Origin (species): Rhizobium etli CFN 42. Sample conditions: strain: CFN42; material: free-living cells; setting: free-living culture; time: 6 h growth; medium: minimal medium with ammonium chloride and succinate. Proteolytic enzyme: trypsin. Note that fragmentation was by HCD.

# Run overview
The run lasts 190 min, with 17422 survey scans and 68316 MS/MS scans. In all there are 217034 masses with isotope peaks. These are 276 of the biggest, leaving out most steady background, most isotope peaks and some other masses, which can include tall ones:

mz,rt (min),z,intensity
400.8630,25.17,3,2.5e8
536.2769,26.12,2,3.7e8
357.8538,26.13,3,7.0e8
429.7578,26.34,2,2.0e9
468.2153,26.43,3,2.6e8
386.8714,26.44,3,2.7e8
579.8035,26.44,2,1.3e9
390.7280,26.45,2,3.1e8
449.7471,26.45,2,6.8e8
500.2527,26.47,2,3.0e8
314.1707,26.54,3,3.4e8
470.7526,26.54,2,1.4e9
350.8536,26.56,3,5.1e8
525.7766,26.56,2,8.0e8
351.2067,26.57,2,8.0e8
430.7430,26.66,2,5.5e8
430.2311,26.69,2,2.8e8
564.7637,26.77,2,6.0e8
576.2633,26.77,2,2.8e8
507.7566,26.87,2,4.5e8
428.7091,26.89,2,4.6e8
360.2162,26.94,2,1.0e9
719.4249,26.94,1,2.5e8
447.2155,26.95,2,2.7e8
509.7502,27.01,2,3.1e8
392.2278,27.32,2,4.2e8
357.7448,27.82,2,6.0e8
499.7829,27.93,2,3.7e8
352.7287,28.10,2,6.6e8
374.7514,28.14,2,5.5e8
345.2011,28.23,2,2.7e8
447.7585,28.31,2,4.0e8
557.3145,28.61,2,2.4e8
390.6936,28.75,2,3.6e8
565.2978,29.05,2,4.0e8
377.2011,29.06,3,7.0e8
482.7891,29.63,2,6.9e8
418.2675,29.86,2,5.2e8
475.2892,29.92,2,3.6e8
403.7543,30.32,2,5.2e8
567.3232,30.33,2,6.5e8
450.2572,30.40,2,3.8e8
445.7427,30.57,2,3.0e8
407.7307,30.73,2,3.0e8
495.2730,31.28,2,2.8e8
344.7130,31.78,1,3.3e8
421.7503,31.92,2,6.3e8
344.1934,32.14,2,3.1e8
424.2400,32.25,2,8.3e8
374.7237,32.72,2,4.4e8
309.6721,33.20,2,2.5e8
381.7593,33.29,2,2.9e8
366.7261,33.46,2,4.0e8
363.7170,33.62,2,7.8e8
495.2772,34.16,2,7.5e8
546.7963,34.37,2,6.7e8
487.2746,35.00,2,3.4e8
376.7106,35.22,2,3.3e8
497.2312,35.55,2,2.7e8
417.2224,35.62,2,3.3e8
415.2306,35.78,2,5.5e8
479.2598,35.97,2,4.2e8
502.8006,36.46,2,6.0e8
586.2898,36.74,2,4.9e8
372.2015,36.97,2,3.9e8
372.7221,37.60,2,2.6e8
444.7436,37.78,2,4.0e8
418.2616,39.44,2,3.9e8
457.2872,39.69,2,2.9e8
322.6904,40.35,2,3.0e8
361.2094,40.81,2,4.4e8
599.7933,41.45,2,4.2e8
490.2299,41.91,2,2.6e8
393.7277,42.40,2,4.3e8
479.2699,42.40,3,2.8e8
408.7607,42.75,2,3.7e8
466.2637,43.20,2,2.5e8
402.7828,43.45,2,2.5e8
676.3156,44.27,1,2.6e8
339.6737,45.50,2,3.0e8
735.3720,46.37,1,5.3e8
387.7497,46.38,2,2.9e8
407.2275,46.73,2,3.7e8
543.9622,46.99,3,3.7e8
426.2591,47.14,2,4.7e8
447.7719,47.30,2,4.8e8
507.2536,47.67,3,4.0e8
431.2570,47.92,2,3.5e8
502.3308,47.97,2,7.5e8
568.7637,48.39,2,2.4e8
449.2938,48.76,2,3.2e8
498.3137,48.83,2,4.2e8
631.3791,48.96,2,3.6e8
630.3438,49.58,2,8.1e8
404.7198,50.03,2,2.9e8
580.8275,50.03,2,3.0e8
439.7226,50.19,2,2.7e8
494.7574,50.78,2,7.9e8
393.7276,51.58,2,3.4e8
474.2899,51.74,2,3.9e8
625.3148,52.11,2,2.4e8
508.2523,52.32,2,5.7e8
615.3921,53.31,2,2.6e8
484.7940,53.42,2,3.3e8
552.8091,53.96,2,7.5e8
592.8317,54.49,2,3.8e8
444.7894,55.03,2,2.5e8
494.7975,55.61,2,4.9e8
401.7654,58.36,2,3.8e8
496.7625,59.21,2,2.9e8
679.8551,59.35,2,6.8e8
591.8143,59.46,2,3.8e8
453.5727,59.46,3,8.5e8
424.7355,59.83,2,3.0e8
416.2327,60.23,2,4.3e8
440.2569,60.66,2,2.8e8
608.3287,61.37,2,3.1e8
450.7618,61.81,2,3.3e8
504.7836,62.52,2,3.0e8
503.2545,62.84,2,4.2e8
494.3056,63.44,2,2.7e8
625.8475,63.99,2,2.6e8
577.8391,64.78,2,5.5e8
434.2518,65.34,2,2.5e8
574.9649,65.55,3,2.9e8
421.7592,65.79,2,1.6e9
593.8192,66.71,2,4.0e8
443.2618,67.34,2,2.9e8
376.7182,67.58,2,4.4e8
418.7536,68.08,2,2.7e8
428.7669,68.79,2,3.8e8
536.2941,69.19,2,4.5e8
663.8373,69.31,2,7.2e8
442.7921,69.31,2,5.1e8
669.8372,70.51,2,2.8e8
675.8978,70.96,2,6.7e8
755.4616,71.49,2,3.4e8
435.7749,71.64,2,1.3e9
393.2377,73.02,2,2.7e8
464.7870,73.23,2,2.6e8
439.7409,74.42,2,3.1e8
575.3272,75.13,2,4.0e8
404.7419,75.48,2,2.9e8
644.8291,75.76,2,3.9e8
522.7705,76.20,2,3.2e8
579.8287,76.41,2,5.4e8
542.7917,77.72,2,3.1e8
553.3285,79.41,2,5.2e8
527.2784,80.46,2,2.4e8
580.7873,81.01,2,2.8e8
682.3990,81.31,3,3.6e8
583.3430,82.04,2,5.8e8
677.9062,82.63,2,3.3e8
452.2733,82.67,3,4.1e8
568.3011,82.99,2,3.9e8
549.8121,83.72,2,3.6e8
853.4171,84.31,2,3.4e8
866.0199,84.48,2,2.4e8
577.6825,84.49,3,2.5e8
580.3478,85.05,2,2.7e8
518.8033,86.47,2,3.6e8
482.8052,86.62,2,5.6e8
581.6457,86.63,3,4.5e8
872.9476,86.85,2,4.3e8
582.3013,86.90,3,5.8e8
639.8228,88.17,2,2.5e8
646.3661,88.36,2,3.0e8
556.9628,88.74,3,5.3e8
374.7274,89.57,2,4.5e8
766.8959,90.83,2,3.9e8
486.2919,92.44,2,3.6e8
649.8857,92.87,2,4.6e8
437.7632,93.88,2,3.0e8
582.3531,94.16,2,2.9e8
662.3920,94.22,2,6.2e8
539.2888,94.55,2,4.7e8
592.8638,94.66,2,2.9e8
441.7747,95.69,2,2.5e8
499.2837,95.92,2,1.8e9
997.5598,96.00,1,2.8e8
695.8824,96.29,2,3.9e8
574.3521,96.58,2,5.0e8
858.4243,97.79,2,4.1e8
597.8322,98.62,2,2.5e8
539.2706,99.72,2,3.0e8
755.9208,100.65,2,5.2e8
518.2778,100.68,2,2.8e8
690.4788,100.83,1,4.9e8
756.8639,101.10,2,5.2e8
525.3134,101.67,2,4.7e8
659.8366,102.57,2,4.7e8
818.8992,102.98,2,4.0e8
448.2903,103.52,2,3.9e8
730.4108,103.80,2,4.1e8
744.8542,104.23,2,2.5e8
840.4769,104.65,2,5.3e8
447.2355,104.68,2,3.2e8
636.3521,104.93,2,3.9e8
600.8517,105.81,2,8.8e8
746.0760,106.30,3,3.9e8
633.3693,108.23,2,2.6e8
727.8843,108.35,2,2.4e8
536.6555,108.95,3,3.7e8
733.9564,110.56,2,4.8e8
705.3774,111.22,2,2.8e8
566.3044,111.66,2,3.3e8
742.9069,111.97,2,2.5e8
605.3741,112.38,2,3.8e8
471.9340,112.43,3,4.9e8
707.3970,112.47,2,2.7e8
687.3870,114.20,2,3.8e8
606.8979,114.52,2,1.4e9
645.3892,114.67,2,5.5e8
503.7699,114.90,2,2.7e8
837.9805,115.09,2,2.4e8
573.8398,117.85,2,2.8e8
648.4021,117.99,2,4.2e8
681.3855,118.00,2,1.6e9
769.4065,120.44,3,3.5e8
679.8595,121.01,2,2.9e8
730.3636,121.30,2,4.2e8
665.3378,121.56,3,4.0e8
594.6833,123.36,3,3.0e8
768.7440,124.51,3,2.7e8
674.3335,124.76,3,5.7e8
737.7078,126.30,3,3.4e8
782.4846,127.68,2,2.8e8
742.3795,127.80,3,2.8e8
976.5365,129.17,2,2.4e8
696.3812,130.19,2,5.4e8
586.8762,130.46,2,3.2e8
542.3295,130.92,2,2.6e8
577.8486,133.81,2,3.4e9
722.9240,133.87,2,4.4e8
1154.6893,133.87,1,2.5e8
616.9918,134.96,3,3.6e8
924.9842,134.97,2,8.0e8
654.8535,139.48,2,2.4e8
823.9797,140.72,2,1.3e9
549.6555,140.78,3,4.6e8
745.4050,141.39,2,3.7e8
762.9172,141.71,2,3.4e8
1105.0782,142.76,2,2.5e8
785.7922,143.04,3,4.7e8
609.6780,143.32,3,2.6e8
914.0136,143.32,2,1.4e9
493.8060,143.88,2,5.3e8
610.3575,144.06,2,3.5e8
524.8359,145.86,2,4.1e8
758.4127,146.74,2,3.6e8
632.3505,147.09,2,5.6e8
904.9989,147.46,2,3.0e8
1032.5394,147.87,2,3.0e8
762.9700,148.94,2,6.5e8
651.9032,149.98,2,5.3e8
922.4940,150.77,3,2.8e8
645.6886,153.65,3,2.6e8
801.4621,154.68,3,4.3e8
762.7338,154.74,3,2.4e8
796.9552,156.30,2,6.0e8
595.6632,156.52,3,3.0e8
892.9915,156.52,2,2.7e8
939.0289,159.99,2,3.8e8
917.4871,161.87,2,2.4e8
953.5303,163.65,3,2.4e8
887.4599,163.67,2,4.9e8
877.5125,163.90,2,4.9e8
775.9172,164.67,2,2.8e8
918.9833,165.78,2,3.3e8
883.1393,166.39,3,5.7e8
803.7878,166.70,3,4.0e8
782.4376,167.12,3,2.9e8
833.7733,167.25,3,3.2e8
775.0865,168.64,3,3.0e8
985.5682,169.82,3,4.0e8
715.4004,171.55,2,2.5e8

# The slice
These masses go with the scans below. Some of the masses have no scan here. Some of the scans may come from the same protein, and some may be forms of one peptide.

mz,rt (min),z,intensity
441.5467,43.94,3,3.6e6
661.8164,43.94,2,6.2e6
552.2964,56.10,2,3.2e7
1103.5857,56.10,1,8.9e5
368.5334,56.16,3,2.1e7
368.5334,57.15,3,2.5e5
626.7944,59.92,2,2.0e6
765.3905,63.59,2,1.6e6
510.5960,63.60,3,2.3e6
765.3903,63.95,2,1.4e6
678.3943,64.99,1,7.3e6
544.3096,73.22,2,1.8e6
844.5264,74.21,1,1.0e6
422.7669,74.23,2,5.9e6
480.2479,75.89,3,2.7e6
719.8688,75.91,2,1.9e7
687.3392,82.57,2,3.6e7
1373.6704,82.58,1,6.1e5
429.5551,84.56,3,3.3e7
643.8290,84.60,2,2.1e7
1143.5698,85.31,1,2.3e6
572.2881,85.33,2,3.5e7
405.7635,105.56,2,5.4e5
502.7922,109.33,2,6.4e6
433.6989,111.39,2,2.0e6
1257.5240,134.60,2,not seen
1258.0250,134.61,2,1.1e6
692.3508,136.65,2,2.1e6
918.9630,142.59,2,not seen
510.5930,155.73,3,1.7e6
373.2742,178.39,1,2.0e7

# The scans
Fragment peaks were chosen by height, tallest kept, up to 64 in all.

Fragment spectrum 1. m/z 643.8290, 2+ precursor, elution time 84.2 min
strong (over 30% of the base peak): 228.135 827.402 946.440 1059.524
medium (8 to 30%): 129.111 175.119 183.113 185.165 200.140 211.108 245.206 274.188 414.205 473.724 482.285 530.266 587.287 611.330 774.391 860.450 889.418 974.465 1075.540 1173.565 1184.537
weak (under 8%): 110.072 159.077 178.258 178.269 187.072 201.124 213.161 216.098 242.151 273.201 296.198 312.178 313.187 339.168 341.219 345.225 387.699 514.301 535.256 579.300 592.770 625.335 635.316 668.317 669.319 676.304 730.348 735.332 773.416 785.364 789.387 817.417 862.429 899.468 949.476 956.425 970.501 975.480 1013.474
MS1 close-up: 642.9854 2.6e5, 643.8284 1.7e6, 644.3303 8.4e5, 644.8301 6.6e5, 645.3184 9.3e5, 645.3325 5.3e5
Interpretation: INIGDYEHAVR, 99%
Protein: Vitamin B12-dependent ribonucleotide reductase (nrd, Q2K9D8)
Assigned peaks: 110.072 is imm. H; 175.119 is y1; 200.140 is a2; 211.108 is b2-NH3; 228.135 is b2; 274.188 is y2; 341.219 is b3; 345.225 is y3; 387.699 is y6 2+; 473.724 is y8 2+; 482.285 is y4; 530.266 is y9 2+; 587.287 is y10 2+; 611.330 is y5; 635.316 is parent-NH3 2+; 774.391 is y6; 889.418 is y7; 946.440 is y8; 1013.474 is b9; 1059.524 is y9; 1173.565 is y10

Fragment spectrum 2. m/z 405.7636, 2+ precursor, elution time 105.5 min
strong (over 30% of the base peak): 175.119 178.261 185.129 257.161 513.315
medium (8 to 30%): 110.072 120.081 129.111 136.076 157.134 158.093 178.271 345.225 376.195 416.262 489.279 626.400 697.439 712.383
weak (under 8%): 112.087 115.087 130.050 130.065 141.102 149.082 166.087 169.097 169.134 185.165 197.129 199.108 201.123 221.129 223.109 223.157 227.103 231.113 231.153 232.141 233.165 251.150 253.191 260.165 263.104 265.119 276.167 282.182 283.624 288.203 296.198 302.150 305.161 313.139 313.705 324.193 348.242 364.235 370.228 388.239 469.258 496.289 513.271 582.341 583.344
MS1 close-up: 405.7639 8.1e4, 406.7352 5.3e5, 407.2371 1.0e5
Interpretation: LALPALGR, 99%
Protein: Probable transcriptional regulator protein, GntR family (RHE_PB00005, Q2K1T4)
Assigned peaks: 112.087 is imm. R-NH3; 141.102 is internal PA-CO; 157.134 is a2; 158.093 is y1-NH3; 169.097 is internal PA; 175.119 is y1; 185.129 is b2; 232.141 is y2; 257.161 is y5 2+; 282.182 is internal ALP; 313.705 is y6 2+; 345.225 is y3; 416.262 is y4; 496.289 is y5-NH3; 513.315 is y5; 626.400 is y6; 697.439 is y7

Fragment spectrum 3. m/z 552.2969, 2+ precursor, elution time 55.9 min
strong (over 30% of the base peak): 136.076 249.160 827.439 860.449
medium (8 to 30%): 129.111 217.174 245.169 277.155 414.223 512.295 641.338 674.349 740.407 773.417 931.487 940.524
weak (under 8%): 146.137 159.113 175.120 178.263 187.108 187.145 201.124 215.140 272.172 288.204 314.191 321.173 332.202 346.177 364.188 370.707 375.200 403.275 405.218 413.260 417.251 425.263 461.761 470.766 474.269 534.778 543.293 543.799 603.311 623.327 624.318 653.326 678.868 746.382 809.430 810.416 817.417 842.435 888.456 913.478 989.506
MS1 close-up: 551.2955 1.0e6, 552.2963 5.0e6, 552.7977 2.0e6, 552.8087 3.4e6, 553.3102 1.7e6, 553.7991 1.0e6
Interpretation: YLSVESHIR, 99%
Protein: Vitamin B12-dependent ribonucleotide reductase (nrd, Q2K9D8)
Assigned peaks: 136.076 is imm. Y; 159.113 is internal SV-CO; 175.120 is y1; 187.108 is internal SV; 201.124 is internal LS; 249.160 is a2; 277.155 is b2; 288.204 is y2; 321.173 is y5 2+; 346.177 is b3-H2O; 364.188 is b3; 370.707 is y6 2+; 405.218 is y7-H2O 2+; 414.223 is y7 2+; 425.263 is y3; 461.761 is y8-H2O 2+; 470.766 is y8 2+; 512.295 is y4; 543.293 is parent-H2O 2+; 543.799 is parent-H2O 2+ M+1; 623.327 is y5-H2O; 624.318 is y5-NH3; 641.338 is y5; 740.407 is y6; 809.430 is y7-H2O; 810.416 is y7-NH3; 827.439 is y7; 940.524 is y8

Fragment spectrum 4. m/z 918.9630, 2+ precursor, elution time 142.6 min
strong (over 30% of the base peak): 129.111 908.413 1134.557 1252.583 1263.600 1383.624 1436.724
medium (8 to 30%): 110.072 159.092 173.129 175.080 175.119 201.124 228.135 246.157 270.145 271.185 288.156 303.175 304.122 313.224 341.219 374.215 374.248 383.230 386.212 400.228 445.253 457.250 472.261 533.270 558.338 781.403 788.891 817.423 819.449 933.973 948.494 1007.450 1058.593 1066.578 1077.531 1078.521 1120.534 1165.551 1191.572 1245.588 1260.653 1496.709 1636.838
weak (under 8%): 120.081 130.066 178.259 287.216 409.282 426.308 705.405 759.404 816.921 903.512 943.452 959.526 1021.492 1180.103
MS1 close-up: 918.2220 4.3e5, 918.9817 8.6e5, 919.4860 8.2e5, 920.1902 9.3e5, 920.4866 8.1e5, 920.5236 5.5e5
Interpretation: IGGLLMSSGIPYDSAEAR, 99%
Protein: Vitamin B12-dependent ribonucleotide reductase (nrd, Q2K9D8)
Assigned peaks: 175.119 is y1; 228.135 is b3; 246.157 is y2; 313.224 is a4; 341.219 is b4; 533.270 is y5; 759.404 is b8; 908.413 is y8; 1021.492 is y9; 1078.521 is y10; 1165.551 is y11; 1252.583 is y12; 1383.624 is y13; 1496.709 is y14

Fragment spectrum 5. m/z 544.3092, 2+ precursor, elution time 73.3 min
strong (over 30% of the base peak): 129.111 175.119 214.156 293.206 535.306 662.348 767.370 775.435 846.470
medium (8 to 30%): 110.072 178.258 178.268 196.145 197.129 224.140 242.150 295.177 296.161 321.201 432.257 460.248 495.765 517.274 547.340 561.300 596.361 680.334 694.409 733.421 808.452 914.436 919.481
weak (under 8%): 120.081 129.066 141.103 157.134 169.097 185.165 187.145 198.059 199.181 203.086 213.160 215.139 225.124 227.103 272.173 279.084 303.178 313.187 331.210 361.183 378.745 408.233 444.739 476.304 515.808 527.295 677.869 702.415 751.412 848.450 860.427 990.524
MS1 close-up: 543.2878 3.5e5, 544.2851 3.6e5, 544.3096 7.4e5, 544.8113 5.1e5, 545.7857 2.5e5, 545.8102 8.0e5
Interpretation: QIALTETGVR, 99%
Protein: Probable transcriptional regulator protein, LysR family (RHE_CH03127, Q2K5J3)
Assigned peaks: 175.119 is y1; 187.145 is internal LT-CO; 197.129 is internal LT-H2O; 214.156 is a2; 215.139 is internal LT; 224.140 is b2-H2O; 225.124 is b2-NH3; 242.150 is b2; 295.177 is b3-H2O; 296.161 is b3-NH3; 313.187 is b3; 331.210 is y3; 432.257 is y4; 535.306 is parent-H2O 2+; 561.300 is y5; 662.348 is y6; 775.435 is y7; 846.470 is y8

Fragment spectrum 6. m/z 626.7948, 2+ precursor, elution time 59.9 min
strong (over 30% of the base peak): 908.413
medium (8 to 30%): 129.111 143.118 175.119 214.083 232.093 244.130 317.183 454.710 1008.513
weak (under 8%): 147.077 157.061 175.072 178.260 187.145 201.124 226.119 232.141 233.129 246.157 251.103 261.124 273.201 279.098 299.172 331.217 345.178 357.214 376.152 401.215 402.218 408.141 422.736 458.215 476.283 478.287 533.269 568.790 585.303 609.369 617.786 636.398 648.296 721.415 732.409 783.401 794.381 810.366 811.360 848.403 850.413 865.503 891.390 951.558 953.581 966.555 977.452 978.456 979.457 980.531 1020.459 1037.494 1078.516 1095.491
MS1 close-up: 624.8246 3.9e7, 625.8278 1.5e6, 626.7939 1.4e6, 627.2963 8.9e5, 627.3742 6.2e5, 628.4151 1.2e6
Relative to scan 4, the neutral mass is about 584.34 Da lighter. The peaks in common include scan 4's y1, y2, y5, y8 and y10. Moved by the same mass: scan 4's b8 to 175.072 (b2 here).
Interpretation: SSGIPYDSAEAR, 99%
Protein: Vitamin B12-dependent ribonucleotide reductase (nrd, Q2K9D8)
Assigned peaks: 147.077 is a2; 157.061 is b2-H2O; 175.072 is b2; 175.119 is y1; 214.083 is b3-H2O; 232.093 is b3; 233.129 is internal PY-CO; 246.157 is y2; 251.103 is internal YD-CO; 261.124 is internal PY; 279.098 is internal YD; 317.183 is a4; 345.178 is b4; 376.152 is internal PYD; 454.710 is y8 2+; 533.269 is y5; 617.786 is parent-H2O 2+; 648.296 is y6; 811.360 is y7; 891.390 is y8-NH3; 908.413 is y8; 1078.516 is y10

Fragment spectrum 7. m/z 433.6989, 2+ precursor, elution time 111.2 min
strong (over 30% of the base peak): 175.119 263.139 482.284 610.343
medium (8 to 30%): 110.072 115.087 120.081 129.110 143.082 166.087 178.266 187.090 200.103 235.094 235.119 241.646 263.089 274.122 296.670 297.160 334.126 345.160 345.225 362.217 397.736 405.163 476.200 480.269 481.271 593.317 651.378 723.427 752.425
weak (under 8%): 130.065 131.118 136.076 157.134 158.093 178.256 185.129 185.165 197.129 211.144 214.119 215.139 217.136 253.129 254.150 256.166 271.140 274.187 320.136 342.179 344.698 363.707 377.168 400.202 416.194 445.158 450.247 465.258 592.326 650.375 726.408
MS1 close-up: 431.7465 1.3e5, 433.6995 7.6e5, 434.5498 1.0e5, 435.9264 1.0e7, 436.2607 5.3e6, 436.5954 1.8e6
Interpretation: MMAAAQPF, 99%
Protein: Vitamin B12-dependent ribonucleotide reductase (nrd, Q2K9D8)
Assigned peaks: 120.081 is imm. F; 166.087 is y1; 214.119 is internal AAA; 235.094 is a2; 263.089 is b2; 263.139 is y2; 271.140 is internal AAQ; 274.122 is internal MAA; 334.126 is b3; 342.179 is internal AAAQ; 345.160 is internal MAAA; 377.168 is a4; 405.163 is b4; 476.200 is b5

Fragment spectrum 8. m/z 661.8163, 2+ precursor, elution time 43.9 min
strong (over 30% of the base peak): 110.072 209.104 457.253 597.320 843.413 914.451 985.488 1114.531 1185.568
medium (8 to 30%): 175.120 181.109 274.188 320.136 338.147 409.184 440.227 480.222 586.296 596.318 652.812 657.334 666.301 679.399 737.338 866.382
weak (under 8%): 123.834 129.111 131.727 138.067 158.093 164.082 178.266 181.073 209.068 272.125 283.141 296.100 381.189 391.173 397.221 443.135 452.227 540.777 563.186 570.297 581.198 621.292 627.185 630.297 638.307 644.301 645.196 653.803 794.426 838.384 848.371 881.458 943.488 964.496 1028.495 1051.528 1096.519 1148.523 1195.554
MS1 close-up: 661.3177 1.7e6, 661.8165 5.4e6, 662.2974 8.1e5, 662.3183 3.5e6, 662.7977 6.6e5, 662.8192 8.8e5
Interpretation: HAEAAWAEPGQR, 99%
Protein: Phosphohistidine phosphatase protein (RHE_CH02330, Q2K7S6)
Assigned peaks: 110.072 is imm. H; 158.093 is y1-NH3; 175.120 is y1; 181.109 is a2; 209.104 is b2; 272.125 is internal AEA; 283.141 is internal PGQ; 320.136 is b3-H2O; 338.147 is b3; 381.189 is a4; 391.173 is b4-H2O; 409.184 is b4; 440.227 is y4-NH3; 452.227 is a5; 457.253 is y4; 480.222 is b5; 586.296 is y5; 638.307 is a6; 652.812 is parent-H2O 2+; 657.334 is y6; 666.301 is b6; 737.338 is b7; 838.384 is a8; 843.413 is y7; 848.371 is b8-H2O; 866.382 is b8; 914.451 is y8; 985.488 is y9; 1096.519 is y10-H2O; 1114.531 is y10; 1148.523 is b11; 1185.568 is y11

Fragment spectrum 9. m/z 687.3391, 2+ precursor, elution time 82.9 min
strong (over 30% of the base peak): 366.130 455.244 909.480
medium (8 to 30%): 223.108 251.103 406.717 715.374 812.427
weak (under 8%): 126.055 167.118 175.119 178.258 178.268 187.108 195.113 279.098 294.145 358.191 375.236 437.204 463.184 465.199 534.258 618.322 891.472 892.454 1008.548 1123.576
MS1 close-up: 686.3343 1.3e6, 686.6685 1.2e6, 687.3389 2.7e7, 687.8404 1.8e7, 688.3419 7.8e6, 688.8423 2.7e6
Interpretation: SYDVPPPGGESLR, 99%
Protein: 2,3-bisphosphoglycerate-dependent phosphoglycerate mutase (gpmA, B3PXK3)
Assigned peaks: 167.118 is internal PP-CO; 175.119 is y1; 195.113 is internal PP; 223.108 is a2; 251.103 is b2; 279.098 is internal YD; 358.191 is y7 2+; 366.130 is b3; 375.236 is y3; 406.717 is y8 2+; 437.204 is a4; 455.244 is y9 2+; 465.199 is b4; 618.322 is y6; 715.374 is y7; 812.427 is y8; 891.472 is y9-H2O; 892.454 is y9-NH3; 909.480 is y9; 1008.548 is y10; 1123.576 is y11

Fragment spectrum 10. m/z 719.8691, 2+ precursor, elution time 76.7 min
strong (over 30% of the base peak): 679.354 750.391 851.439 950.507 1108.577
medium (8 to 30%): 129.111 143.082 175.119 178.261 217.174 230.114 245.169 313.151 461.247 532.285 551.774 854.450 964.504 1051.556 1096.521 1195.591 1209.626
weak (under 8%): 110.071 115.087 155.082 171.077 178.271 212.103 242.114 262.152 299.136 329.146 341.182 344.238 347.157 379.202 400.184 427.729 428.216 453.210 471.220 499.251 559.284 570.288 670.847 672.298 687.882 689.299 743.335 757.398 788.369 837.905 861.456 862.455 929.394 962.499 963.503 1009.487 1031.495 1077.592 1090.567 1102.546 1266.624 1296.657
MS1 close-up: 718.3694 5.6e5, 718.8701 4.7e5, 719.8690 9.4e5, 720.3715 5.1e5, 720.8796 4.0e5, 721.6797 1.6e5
Interpretation: AASTGTVTAFAGSAAR, 99%
Protein: Vitamin B12-dependent ribonucleotide reductase (nrd, Q2K9D8)
Assigned peaks: 115.087 is a2; 143.082 is b2; 175.119 is y1; 212.103 is b3-H2O; 230.114 is b3; 313.151 is b4-H2O; 347.157 is internal STGT; 461.247 is y5; 471.220 is b6-H2O; 532.285 is y6; 570.288 is b7-H2O; 679.354 is y7; 750.391 is y8; 851.439 is y9; 950.507 is y10; 1051.556 is y11; 1090.567 is y12-H2O; 1108.577 is y12; 1209.626 is y13; 1296.657 is y14

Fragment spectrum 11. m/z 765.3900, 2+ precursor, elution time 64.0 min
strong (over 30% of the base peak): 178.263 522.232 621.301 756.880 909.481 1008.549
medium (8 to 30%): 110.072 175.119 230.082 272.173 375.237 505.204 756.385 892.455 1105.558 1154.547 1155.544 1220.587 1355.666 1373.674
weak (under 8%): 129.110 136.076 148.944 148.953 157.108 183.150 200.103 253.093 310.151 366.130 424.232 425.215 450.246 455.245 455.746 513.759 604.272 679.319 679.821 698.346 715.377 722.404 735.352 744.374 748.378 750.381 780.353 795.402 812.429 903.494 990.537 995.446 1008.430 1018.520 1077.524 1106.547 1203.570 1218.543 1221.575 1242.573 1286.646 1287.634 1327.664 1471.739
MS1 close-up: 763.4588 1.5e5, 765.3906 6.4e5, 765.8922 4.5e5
Compared with scan 9, this peptide measures about 156.10 Da heavier. The peaks in common include scan 9's y1, y3, y7, y8, y9, y9 2+ and y10. Shifted by that mass: that scan's b3 to 522.232 (b4 here), b4 to 621.301 (b5 here).
Interpretation: RSYDVPPPGGESLR, 99%
Protein: 2,3-bisphosphoglycerate-dependent phosphoglycerate mutase (gpmA, B3PXK3)
Assigned peaks: 136.076 is imm. Y; 157.108 is y1-H2O; 175.119 is y1; 366.130 is internal SYD; 375.237 is y3; 455.245 is y9 2+; 505.204 is b4-NH3; 513.759 is b10 2+; 522.232 is b4; 604.272 is b5-NH3; 621.301 is b5; 698.346 is y7-NH3; 715.377 is y7; 756.385 is parent-H2O 2+; 756.880 is parent-NH3 2+; 795.402 is y8-NH3; 812.429 is y8; 892.455 is y9-NH3; 909.481 is y9; 990.537 is y10-H2O; 1008.549 is y10; 1105.558 is y11-H2O; 1106.547 is y11-NH3; 1155.544 is b11; 1242.573 is b12; 1286.646 is y12; 1327.664 is a13; 1355.666 is b13; 1373.674 is y13

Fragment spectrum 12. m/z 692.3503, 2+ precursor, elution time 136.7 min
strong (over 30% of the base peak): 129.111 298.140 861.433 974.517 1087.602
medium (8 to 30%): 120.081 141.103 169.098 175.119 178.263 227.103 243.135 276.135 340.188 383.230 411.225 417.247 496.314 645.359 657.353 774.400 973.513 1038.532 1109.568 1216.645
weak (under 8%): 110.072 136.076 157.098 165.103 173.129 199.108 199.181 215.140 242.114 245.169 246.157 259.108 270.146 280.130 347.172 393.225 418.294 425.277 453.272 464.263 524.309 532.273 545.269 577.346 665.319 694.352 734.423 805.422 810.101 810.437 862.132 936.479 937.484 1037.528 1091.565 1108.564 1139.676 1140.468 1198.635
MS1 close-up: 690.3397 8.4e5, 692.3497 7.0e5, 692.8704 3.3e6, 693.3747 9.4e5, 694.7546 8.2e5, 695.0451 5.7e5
Interpretation: FQATSDIIDFAR, 90%
Protein: Probable transcriptional regulator protein, LysR family (RHE_CH03127, Q2K5J3)
Assigned peaks: 120.081 is imm. F; 175.119 is y1; 246.157 is y2; 259.108 is b2-NH3; 276.135 is b2; 347.172 is b3; 393.225 is y3; 734.423 is y6; 936.479 is y8; 1037.528 is y9; 1108.564 is y10

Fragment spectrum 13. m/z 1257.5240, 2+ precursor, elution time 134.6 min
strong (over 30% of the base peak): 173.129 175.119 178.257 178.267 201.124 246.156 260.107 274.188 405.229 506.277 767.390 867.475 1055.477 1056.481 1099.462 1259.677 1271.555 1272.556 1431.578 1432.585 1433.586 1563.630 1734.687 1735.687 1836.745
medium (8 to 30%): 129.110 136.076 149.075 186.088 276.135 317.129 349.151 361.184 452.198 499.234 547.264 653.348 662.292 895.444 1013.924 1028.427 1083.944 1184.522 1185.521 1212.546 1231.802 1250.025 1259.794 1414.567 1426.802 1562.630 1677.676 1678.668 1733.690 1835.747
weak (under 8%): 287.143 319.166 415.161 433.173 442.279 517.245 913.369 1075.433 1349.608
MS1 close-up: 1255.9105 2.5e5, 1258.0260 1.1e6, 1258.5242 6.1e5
Interpretation: SIMQGYTGNMC(cam)SEC(cam)QNFTMVR, 99%
Protein: Vitamin B12-dependent ribonucleotide reductase (nrd, Q2K9D8)
Assigned peaks: 136.076 is imm. Y; 173.129 is a2; 175.119 is y1; 201.124 is b2; 274.188 is y2; 317.129 is internal MQG; 349.151 is internal QGY; 405.229 is y3; 499.234 is b5-H2O; 506.277 is y4; 517.245 is b5; 653.348 is y5; 662.292 is b6-H2O; 767.390 is y6; 895.444 is y7; 1055.477 is y8; 1056.481 is y8 M+1; 1184.522 is y9; 1271.555 is y10; 1272.556 is y10 M+1; 1414.567 is y11-NH3; 1431.578 is y11; 1432.585 is y11 M+1; 1433.586 is y11 M+2; 1562.630 is y12; 1733.690 is y14

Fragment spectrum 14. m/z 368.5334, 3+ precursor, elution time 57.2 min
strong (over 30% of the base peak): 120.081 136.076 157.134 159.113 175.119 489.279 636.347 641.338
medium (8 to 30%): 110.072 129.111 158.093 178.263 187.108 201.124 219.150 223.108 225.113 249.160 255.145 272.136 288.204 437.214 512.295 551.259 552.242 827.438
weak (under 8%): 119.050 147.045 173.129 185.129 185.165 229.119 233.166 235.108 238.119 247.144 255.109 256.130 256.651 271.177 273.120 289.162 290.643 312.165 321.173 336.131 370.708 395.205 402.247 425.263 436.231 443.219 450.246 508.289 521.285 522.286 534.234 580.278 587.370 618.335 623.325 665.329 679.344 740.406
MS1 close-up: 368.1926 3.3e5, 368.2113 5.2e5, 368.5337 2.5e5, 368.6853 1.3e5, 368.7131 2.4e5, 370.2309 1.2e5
Same neutral mass as scan 3, in a different charge state. The peaks in common include scan 3's y2, y3, y4, y5, y5 2+, y6, y6 2+ and y7.
Interpretation: YLSVESHIR, 99%
Protein: Vitamin B12-dependent ribonucleotide reductase (nrd, Q2K9D8)
Assigned peaks: 110.072 is imm. H; 136.076 is imm. Y; 158.093 is y1-NH3; 175.119 is y1; 249.160 is a2; 256.651 is y4 2+; 271.177 is y2-NH3; 288.204 is y2; 312.165 is y5-H2O 2+; 321.173 is y5 2+; 370.708 is y6 2+; 425.263 is y3; 512.295 is y4; 623.325 is y5-H2O; 641.338 is y5; 740.406 is y6; 827.438 is y7

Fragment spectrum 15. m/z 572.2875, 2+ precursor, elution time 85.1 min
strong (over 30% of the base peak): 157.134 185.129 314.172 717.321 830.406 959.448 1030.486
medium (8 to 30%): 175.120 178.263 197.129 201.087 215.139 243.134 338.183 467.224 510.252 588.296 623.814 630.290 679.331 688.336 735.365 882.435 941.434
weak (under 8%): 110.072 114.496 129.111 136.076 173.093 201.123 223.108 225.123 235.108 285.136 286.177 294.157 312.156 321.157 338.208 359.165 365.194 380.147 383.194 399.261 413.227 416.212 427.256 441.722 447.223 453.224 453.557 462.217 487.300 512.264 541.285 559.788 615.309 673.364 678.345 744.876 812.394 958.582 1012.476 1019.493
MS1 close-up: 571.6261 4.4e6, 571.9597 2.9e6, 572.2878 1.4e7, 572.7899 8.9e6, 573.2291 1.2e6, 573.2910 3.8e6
Interpretation: IAELSYEYR, 99%
Protein: Vitamin B12-dependent ribonucleotide reductase (nrd, Q2K9D8)
Assigned peaks: 136.076 is imm. Y; 157.134 is a2; 173.093 is internal AE-CO; 175.120 is y1; 185.129 is b2; 201.087 is internal AE; 201.123 is internal LS; 215.139 is internal EL-CO; 225.123 is internal EL-H2O; 243.134 is internal EL; 286.177 is a3; 314.172 is b3; 321.157 is y2-NH3; 338.183 is y2; 359.165 is y5 2+; 380.147 is internal SYE; 399.261 is a4; 427.256 is b4; 467.224 is y3; 630.290 is y4; 717.321 is y5; 812.394 is y6-H2O; 830.406 is y6; 941.434 is y7-H2O; 959.448 is y7; 1012.476 is y8-H2O; 1030.486 is y8

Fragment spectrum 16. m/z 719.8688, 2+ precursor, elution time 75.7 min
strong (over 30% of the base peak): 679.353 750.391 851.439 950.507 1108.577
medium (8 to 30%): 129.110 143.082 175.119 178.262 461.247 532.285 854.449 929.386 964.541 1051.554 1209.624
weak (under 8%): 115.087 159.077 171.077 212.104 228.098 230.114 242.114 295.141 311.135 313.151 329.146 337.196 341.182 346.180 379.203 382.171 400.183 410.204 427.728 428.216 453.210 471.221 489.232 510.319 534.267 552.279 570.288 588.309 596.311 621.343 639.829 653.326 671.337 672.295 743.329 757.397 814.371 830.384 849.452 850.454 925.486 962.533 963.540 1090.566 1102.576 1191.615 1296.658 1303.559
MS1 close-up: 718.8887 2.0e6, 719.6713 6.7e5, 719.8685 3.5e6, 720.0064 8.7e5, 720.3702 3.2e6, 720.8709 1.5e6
The same precursor as scan 10. Recurring here: scan 10's y7, y8, y9, y10, y11, y12, y13 and y14.
Interpretation: AASTGTVTAFAGSAAR, 99%
Protein: Vitamin B12-dependent ribonucleotide reductase (nrd, Q2K9D8)
Assigned peaks: 115.087 is a2; 143.082 is b2; 159.077 is internal AS; 175.119 is y1; 212.104 is b3-H2O; 230.114 is b3; 313.151 is b4-H2O; 461.247 is y5; 471.221 is b6-H2O; 489.232 is b6; 532.285 is y6; 570.288 is b7-H2O; 596.311 is y13-H2O 2+; 639.829 is y14-H2O 2+; 671.337 is b8-H2O; 679.353 is y7; 750.391 is y8; 851.439 is y9; 950.507 is y10; 1051.554 is y11; 1090.566 is y12-H2O; 1108.577 is y12; 1191.615 is y13-H2O; 1209.624 is y13; 1296.658 is y14

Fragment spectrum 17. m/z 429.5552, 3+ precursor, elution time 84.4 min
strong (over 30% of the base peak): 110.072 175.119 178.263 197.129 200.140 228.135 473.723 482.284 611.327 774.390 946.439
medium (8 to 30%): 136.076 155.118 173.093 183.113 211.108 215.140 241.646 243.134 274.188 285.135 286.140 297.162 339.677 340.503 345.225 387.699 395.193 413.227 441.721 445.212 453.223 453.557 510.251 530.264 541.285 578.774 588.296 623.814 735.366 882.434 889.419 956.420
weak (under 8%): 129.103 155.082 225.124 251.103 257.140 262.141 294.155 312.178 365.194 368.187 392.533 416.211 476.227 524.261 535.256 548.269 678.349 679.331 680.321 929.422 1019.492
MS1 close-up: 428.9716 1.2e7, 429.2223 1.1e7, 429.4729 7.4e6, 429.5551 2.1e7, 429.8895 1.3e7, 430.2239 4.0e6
Same neutral mass as scan 1, in a different charge state and at about the same time. The peaks in common include scan 1's y4, y5, y6, y6 2+, y7, y8, y8 2+ and y9 2+.
Interpretation: INIGDYEHAVR, 99%
Protein: Vitamin B12-dependent ribonucleotide reductase (nrd, Q2K9D8)
Assigned peaks: 110.072 is imm. H; 136.076 is imm. Y; 175.119 is y1; 200.140 is a2; 211.108 is b2-NH3; 228.135 is b2; 241.646 is y4 2+; 274.188 is y2; 286.140 is internal IGD; 297.162 is y5-H2O 2+; 345.225 is y3; 387.699 is y6 2+; 445.212 is y7 2+; 473.723 is y8 2+; 482.284 is y4; 530.264 is y9 2+; 578.774 is y10-NH3 2+; 611.327 is y5; 774.390 is y6; 889.419 is y7; 946.439 is y8

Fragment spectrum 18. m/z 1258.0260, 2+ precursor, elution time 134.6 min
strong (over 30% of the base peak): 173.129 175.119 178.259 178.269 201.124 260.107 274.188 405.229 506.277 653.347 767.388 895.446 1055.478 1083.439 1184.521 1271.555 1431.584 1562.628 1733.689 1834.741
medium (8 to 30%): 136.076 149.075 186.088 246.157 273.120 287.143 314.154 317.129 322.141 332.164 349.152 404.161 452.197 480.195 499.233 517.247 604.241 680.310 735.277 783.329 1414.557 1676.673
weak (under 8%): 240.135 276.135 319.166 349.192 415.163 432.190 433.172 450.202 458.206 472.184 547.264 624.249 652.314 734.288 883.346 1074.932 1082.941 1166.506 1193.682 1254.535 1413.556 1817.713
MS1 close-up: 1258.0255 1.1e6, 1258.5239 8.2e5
Interpretation: SIMQGYTGNMC(cam)SEC(cam)QNFTMVR via the M+1 peak, 99%
Protein: Vitamin B12-dependent ribonucleotide reductase (nrd, Q2K9D8)
Assigned peaks: 136.076 is imm. Y; 173.129 is a2; 175.119 is y1; 186.088 is internal QG; 201.124 is b2; 260.107 is internal MQ; 273.120 is internal TGN; 274.188 is y2; 314.154 is b3-H2O; 317.129 is internal MQG; 322.141 is internal GYT; 332.164 is b3; 349.152 is internal QGY; 404.161 is internal TGNM; 405.229 is y3; 450.202 is internal QGYT; 480.195 is internal MQGY; 499.233 is b5-H2O; 506.277 is y4; 517.247 is b5; 652.314 is a6; 653.347 is y5; 680.310 is b6; 767.388 is y6; 895.446 is y7; 1055.478 is y8; 1082.941 is y18-H2O 2+; 1083.439 is y18-H2O 2+ M+1; 1166.506 is y9-H2O; 1184.521 is y9; 1254.535 is y10-NH3; 1271.555 is y10; 1414.557 is y11-NH3; 1431.584 is y11; 1562.628 is y12; 1676.673 is y13; 1733.689 is y14; 1817.713 is y15-NH3; 1834.741 is y15

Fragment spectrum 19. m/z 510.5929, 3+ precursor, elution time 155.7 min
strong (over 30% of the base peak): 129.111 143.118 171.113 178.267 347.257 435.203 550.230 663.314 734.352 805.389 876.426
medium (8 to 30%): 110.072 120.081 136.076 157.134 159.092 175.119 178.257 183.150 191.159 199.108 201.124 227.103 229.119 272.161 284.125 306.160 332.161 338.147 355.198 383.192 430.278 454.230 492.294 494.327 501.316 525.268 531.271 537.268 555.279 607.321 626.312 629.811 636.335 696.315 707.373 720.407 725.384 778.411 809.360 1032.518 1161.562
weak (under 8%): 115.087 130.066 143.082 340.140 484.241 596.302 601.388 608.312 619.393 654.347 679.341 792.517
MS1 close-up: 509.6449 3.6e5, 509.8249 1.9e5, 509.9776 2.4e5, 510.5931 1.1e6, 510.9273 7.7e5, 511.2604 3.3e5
Interpretation: GITPEGVAAAIDEMR, 99%
Protein: Nicotinamidase (pncA, Q2K6E7)
Assigned peaks: 115.087 is internal AA-CO; 143.082 is internal AA; 143.118 is a2; 171.113 is b2; 175.119 is y1; 199.108 is internal TP; 201.124 is internal ID-CO; 227.103 is internal PE; 229.119 is internal ID; 272.161 is b3; 284.125 is internal PEG; 306.160 is y2; 332.161 is y5 2+; 383.192 is internal PEGV; 435.203 is y3; 454.230 is internal PEGVA; 525.268 is internal PEGVAA; 537.268 is b6-H2O; 550.230 is y4; 555.279 is b6; 629.811 is y12 2+; 636.335 is b7-H2O; 654.347 is b7; 663.314 is y5; 707.373 is b8-H2O; 725.384 is b8; 734.352 is y6; 778.411 is b9-H2O; 805.389 is y7; 876.426 is y8; 1032.518 is y10; 1161.562 is y11

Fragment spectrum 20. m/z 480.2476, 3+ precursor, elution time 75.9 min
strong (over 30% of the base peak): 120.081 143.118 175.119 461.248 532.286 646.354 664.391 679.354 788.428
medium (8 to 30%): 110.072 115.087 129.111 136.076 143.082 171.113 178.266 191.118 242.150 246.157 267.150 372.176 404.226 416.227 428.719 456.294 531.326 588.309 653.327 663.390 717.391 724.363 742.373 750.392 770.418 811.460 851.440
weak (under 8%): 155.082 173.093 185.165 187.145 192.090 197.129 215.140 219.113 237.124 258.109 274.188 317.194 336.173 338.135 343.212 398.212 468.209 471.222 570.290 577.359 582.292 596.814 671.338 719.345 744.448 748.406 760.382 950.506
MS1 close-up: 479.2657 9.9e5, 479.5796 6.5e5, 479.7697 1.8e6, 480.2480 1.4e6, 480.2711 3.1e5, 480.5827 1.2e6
Same neutral mass as scan 16, at another charge and at about the same time. Recurring here: that scan's b2, y1, y5, y6, y7, y8, y9 and y10.
Interpretation: AASTGTVTAFAGSAAR, 99%
Protein: Vitamin B12-dependent ribonucleotide reductase (nrd, Q2K9D8)
Assigned peaks: 115.087 is a2; 120.081 is imm. F; 143.082 is b2; 155.082 is internal TA-H2O; 173.093 is internal TA; 175.119 is y1; 191.118 is internal AF-CO; 219.113 is internal AF; 246.157 is y2; 317.194 is y3; 404.226 is y4; 461.248 is y5; 471.222 is b6-H2O; 532.286 is y6; 570.290 is b7-H2O; 671.338 is b8-H2O; 679.354 is y7; 742.373 is b9-H2O; 750.392 is y8; 760.382 is b9; 851.440 is y9; 950.506 is y10

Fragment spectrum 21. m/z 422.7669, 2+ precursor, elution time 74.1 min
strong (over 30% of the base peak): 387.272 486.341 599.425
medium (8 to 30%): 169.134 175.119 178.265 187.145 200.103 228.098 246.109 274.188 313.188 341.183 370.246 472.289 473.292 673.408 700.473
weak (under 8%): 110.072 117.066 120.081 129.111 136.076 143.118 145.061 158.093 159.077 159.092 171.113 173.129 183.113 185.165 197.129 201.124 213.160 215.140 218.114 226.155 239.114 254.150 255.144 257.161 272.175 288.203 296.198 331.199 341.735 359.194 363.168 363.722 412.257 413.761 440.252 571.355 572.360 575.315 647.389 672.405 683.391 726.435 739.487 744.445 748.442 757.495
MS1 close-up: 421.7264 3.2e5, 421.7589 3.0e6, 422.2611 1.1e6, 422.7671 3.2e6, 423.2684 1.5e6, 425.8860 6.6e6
Interpretation: SGTLVLVR, 99%
Protein: 2,3-bisphosphoglycerate-dependent phosphoglycerate mutase (gpmA, B3PXK3)
Assigned peaks: 117.066 is a2; 145.061 is b2; 158.093 is y1-NH3; 159.077 is internal GT; 175.119 is y1; 185.165 is internal LV-CO; 187.145 is internal TL-CO; 197.129 is internal TL-H2O; 213.160 is internal LV; 215.140 is internal TL; 218.114 is a3; 228.098 is b3-H2O; 246.109 is b3; 257.161 is y2-NH3; 274.188 is y2; 331.199 is a4; 341.183 is b4-H2O; 341.735 is y6-H2O 2+; 359.194 is b4; 370.246 is y3-NH3; 387.272 is y3; 413.761 is parent-H2O 2+; 440.252 is b5-H2O; 486.341 is y4; 599.425 is y5; 700.473 is y6; 739.487 is y7-H2O; 757.495 is y7

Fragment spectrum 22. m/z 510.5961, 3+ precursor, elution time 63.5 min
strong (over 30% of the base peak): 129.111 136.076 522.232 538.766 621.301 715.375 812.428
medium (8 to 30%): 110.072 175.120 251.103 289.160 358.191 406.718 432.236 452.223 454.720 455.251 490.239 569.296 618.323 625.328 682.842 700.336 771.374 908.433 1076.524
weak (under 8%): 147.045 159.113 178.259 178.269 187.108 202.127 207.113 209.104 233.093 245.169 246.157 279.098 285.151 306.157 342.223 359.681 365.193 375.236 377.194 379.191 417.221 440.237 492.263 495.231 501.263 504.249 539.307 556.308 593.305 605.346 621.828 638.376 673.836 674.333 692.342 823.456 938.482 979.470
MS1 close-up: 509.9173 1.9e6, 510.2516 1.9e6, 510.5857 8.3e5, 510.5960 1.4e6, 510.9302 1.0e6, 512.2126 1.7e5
Same neutral mass as scan 11, in a different charge state. The peaks in common include scan 11's b4, b5, y1, y3, y7 and y8.
Interpretation: RSYDVPPPGGESLR, 99%
Protein: 2,3-bisphosphoglycerate-dependent phosphoglycerate mutase (gpmA, B3PXK3)
Assigned peaks: 136.076 is imm. Y; 175.120 is y1; 233.093 is internal SY-H2O; 251.103 is internal SY; 279.098 is internal YD; 358.191 is y7 2+; 359.681 is b6 2+; 375.236 is y3; 406.718 is y8 2+; 522.232 is b4; 593.305 is a5; 618.323 is y6; 621.301 is b5; 715.375 is y7; 812.428 is y8

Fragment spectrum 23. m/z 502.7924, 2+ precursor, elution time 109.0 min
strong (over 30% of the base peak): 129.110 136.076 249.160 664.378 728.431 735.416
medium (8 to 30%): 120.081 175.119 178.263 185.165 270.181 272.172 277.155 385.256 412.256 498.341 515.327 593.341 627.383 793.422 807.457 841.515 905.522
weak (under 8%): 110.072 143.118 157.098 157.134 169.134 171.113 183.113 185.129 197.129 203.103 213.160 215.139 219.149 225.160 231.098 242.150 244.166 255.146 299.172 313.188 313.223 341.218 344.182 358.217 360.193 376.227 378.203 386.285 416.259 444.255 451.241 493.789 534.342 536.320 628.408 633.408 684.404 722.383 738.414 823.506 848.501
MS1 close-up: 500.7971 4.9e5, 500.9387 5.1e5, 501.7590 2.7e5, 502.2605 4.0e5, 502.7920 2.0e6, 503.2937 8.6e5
Interpretation: YLTEILPR, 99%
Protein: 2,3-bisphosphoglycerate-dependent phosphoglycerate mutase (gpmA, B3PXK3)
Assigned peaks: 136.076 is imm. Y; 175.119 is y1; 197.129 is internal LT-H2O; 203.103 is internal TE-CO; 215.139 is internal LT; 231.098 is internal TE; 249.160 is a2; 255.146 is y2-NH3; 272.172 is y2; 277.155 is b2; 344.182 is internal LTE; 360.193 is b3-H2O; 378.203 is b3; 385.256 is y3; 412.256 is y7-H2O 2+; 493.789 is parent-H2O 2+; 498.341 is y4; 627.383 is y5; 728.431 is y6; 823.506 is y7-H2O; 841.515 is y7

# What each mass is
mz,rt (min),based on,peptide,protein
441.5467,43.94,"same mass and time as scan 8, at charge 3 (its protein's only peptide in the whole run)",HAEAAWAEPGQR,Phosphohistidine phosphatase protein (Q2K7S6) (rests on one peptide)
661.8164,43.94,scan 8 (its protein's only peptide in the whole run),HAEAAWAEPGQR,Phosphohistidine phosphatase protein (Q2K7S6) (rests on one peptide)
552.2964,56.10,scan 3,YLSVESHIR,nrd
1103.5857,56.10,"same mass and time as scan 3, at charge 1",YLSVESHIR,nrd
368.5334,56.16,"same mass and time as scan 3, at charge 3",YLSVESHIR,nrd
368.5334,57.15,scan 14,YLSVESHIR,nrd
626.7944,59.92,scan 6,SSGIPYDSAEAR,nrd
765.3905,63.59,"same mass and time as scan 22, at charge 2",RSYDVPPPGGESLR,gpmA
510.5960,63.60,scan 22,RSYDVPPPGGESLR,gpmA
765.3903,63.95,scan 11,RSYDVPPPGGESLR,gpmA
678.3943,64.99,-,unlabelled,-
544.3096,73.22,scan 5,QIALTETGVR,"Probable transcriptional regulator protein, LysR family (Q2K5J3)"
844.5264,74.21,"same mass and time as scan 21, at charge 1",SGTLVLVR,gpmA
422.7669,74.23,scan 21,SGTLVLVR,gpmA
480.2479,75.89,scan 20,AASTGTVTAFAGSAAR,nrd
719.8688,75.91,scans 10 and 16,AASTGTVTAFAGSAAR,nrd
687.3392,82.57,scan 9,SYDVPPPGGESLR,gpmA
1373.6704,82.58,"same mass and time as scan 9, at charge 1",SYDVPPPGGESLR,gpmA
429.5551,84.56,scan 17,INIGDYEHAVR,nrd
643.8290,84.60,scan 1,INIGDYEHAVR,nrd
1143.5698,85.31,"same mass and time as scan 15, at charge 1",IAELSYEYR,nrd
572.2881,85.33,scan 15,IAELSYEYR,nrd
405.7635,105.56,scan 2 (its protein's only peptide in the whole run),LALPALGR,"Probable transcriptional regulator protein, GntR family (Q2K1T4) (rests on one peptide)"
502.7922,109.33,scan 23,YLTEILPR,gpmA
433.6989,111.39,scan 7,MMAAAQPF,nrd
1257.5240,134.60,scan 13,SIMQGYTGNMC(cam)SEC(cam)QNFTMVR,nrd
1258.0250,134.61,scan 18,SIMQGYTGNMC(cam)SEC(cam)QNFTMVR via the M+1 peak,nrd
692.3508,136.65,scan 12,FQATSDIIDFAR,"Probable transcriptional regulator protein, LysR family (Q2K5J3)"
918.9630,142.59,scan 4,IGGLLMSSGIPYDSAEAR,nrd
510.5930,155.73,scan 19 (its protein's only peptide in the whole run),GITPEGVAAAIDEMR,pncA (rests on one peptide)
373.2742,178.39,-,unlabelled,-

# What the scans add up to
- Scans 1, 3, 4, 6, 7, 10, 13, 14, 15, 16, 17, 18 and 20: 8 peptides of Vitamin B12-dependent ribonucleotide reductase (nrd, Q2K9D8). These scans cover residues 506-516, 536-544, 553-570, 860-876, 1146-1161 and 1234-1254 of its 1271 residues.
- Scans 5 and 12: 2 peptides of Probable transcriptional regulator protein, LysR family (RHE_CH03127, Q2K5J3). These scans cover residues 28-37 and 95-106 of its 266 residues.
- Scans 9, 11, 21, 22 and 23: 4 peptides of 2,3-bisphosphoglycerate-dependent phosphoglycerate mutase (gpmA, B3PXK3). These scans cover residues 2-9, 116-129 and 139-146 of its 211 residues.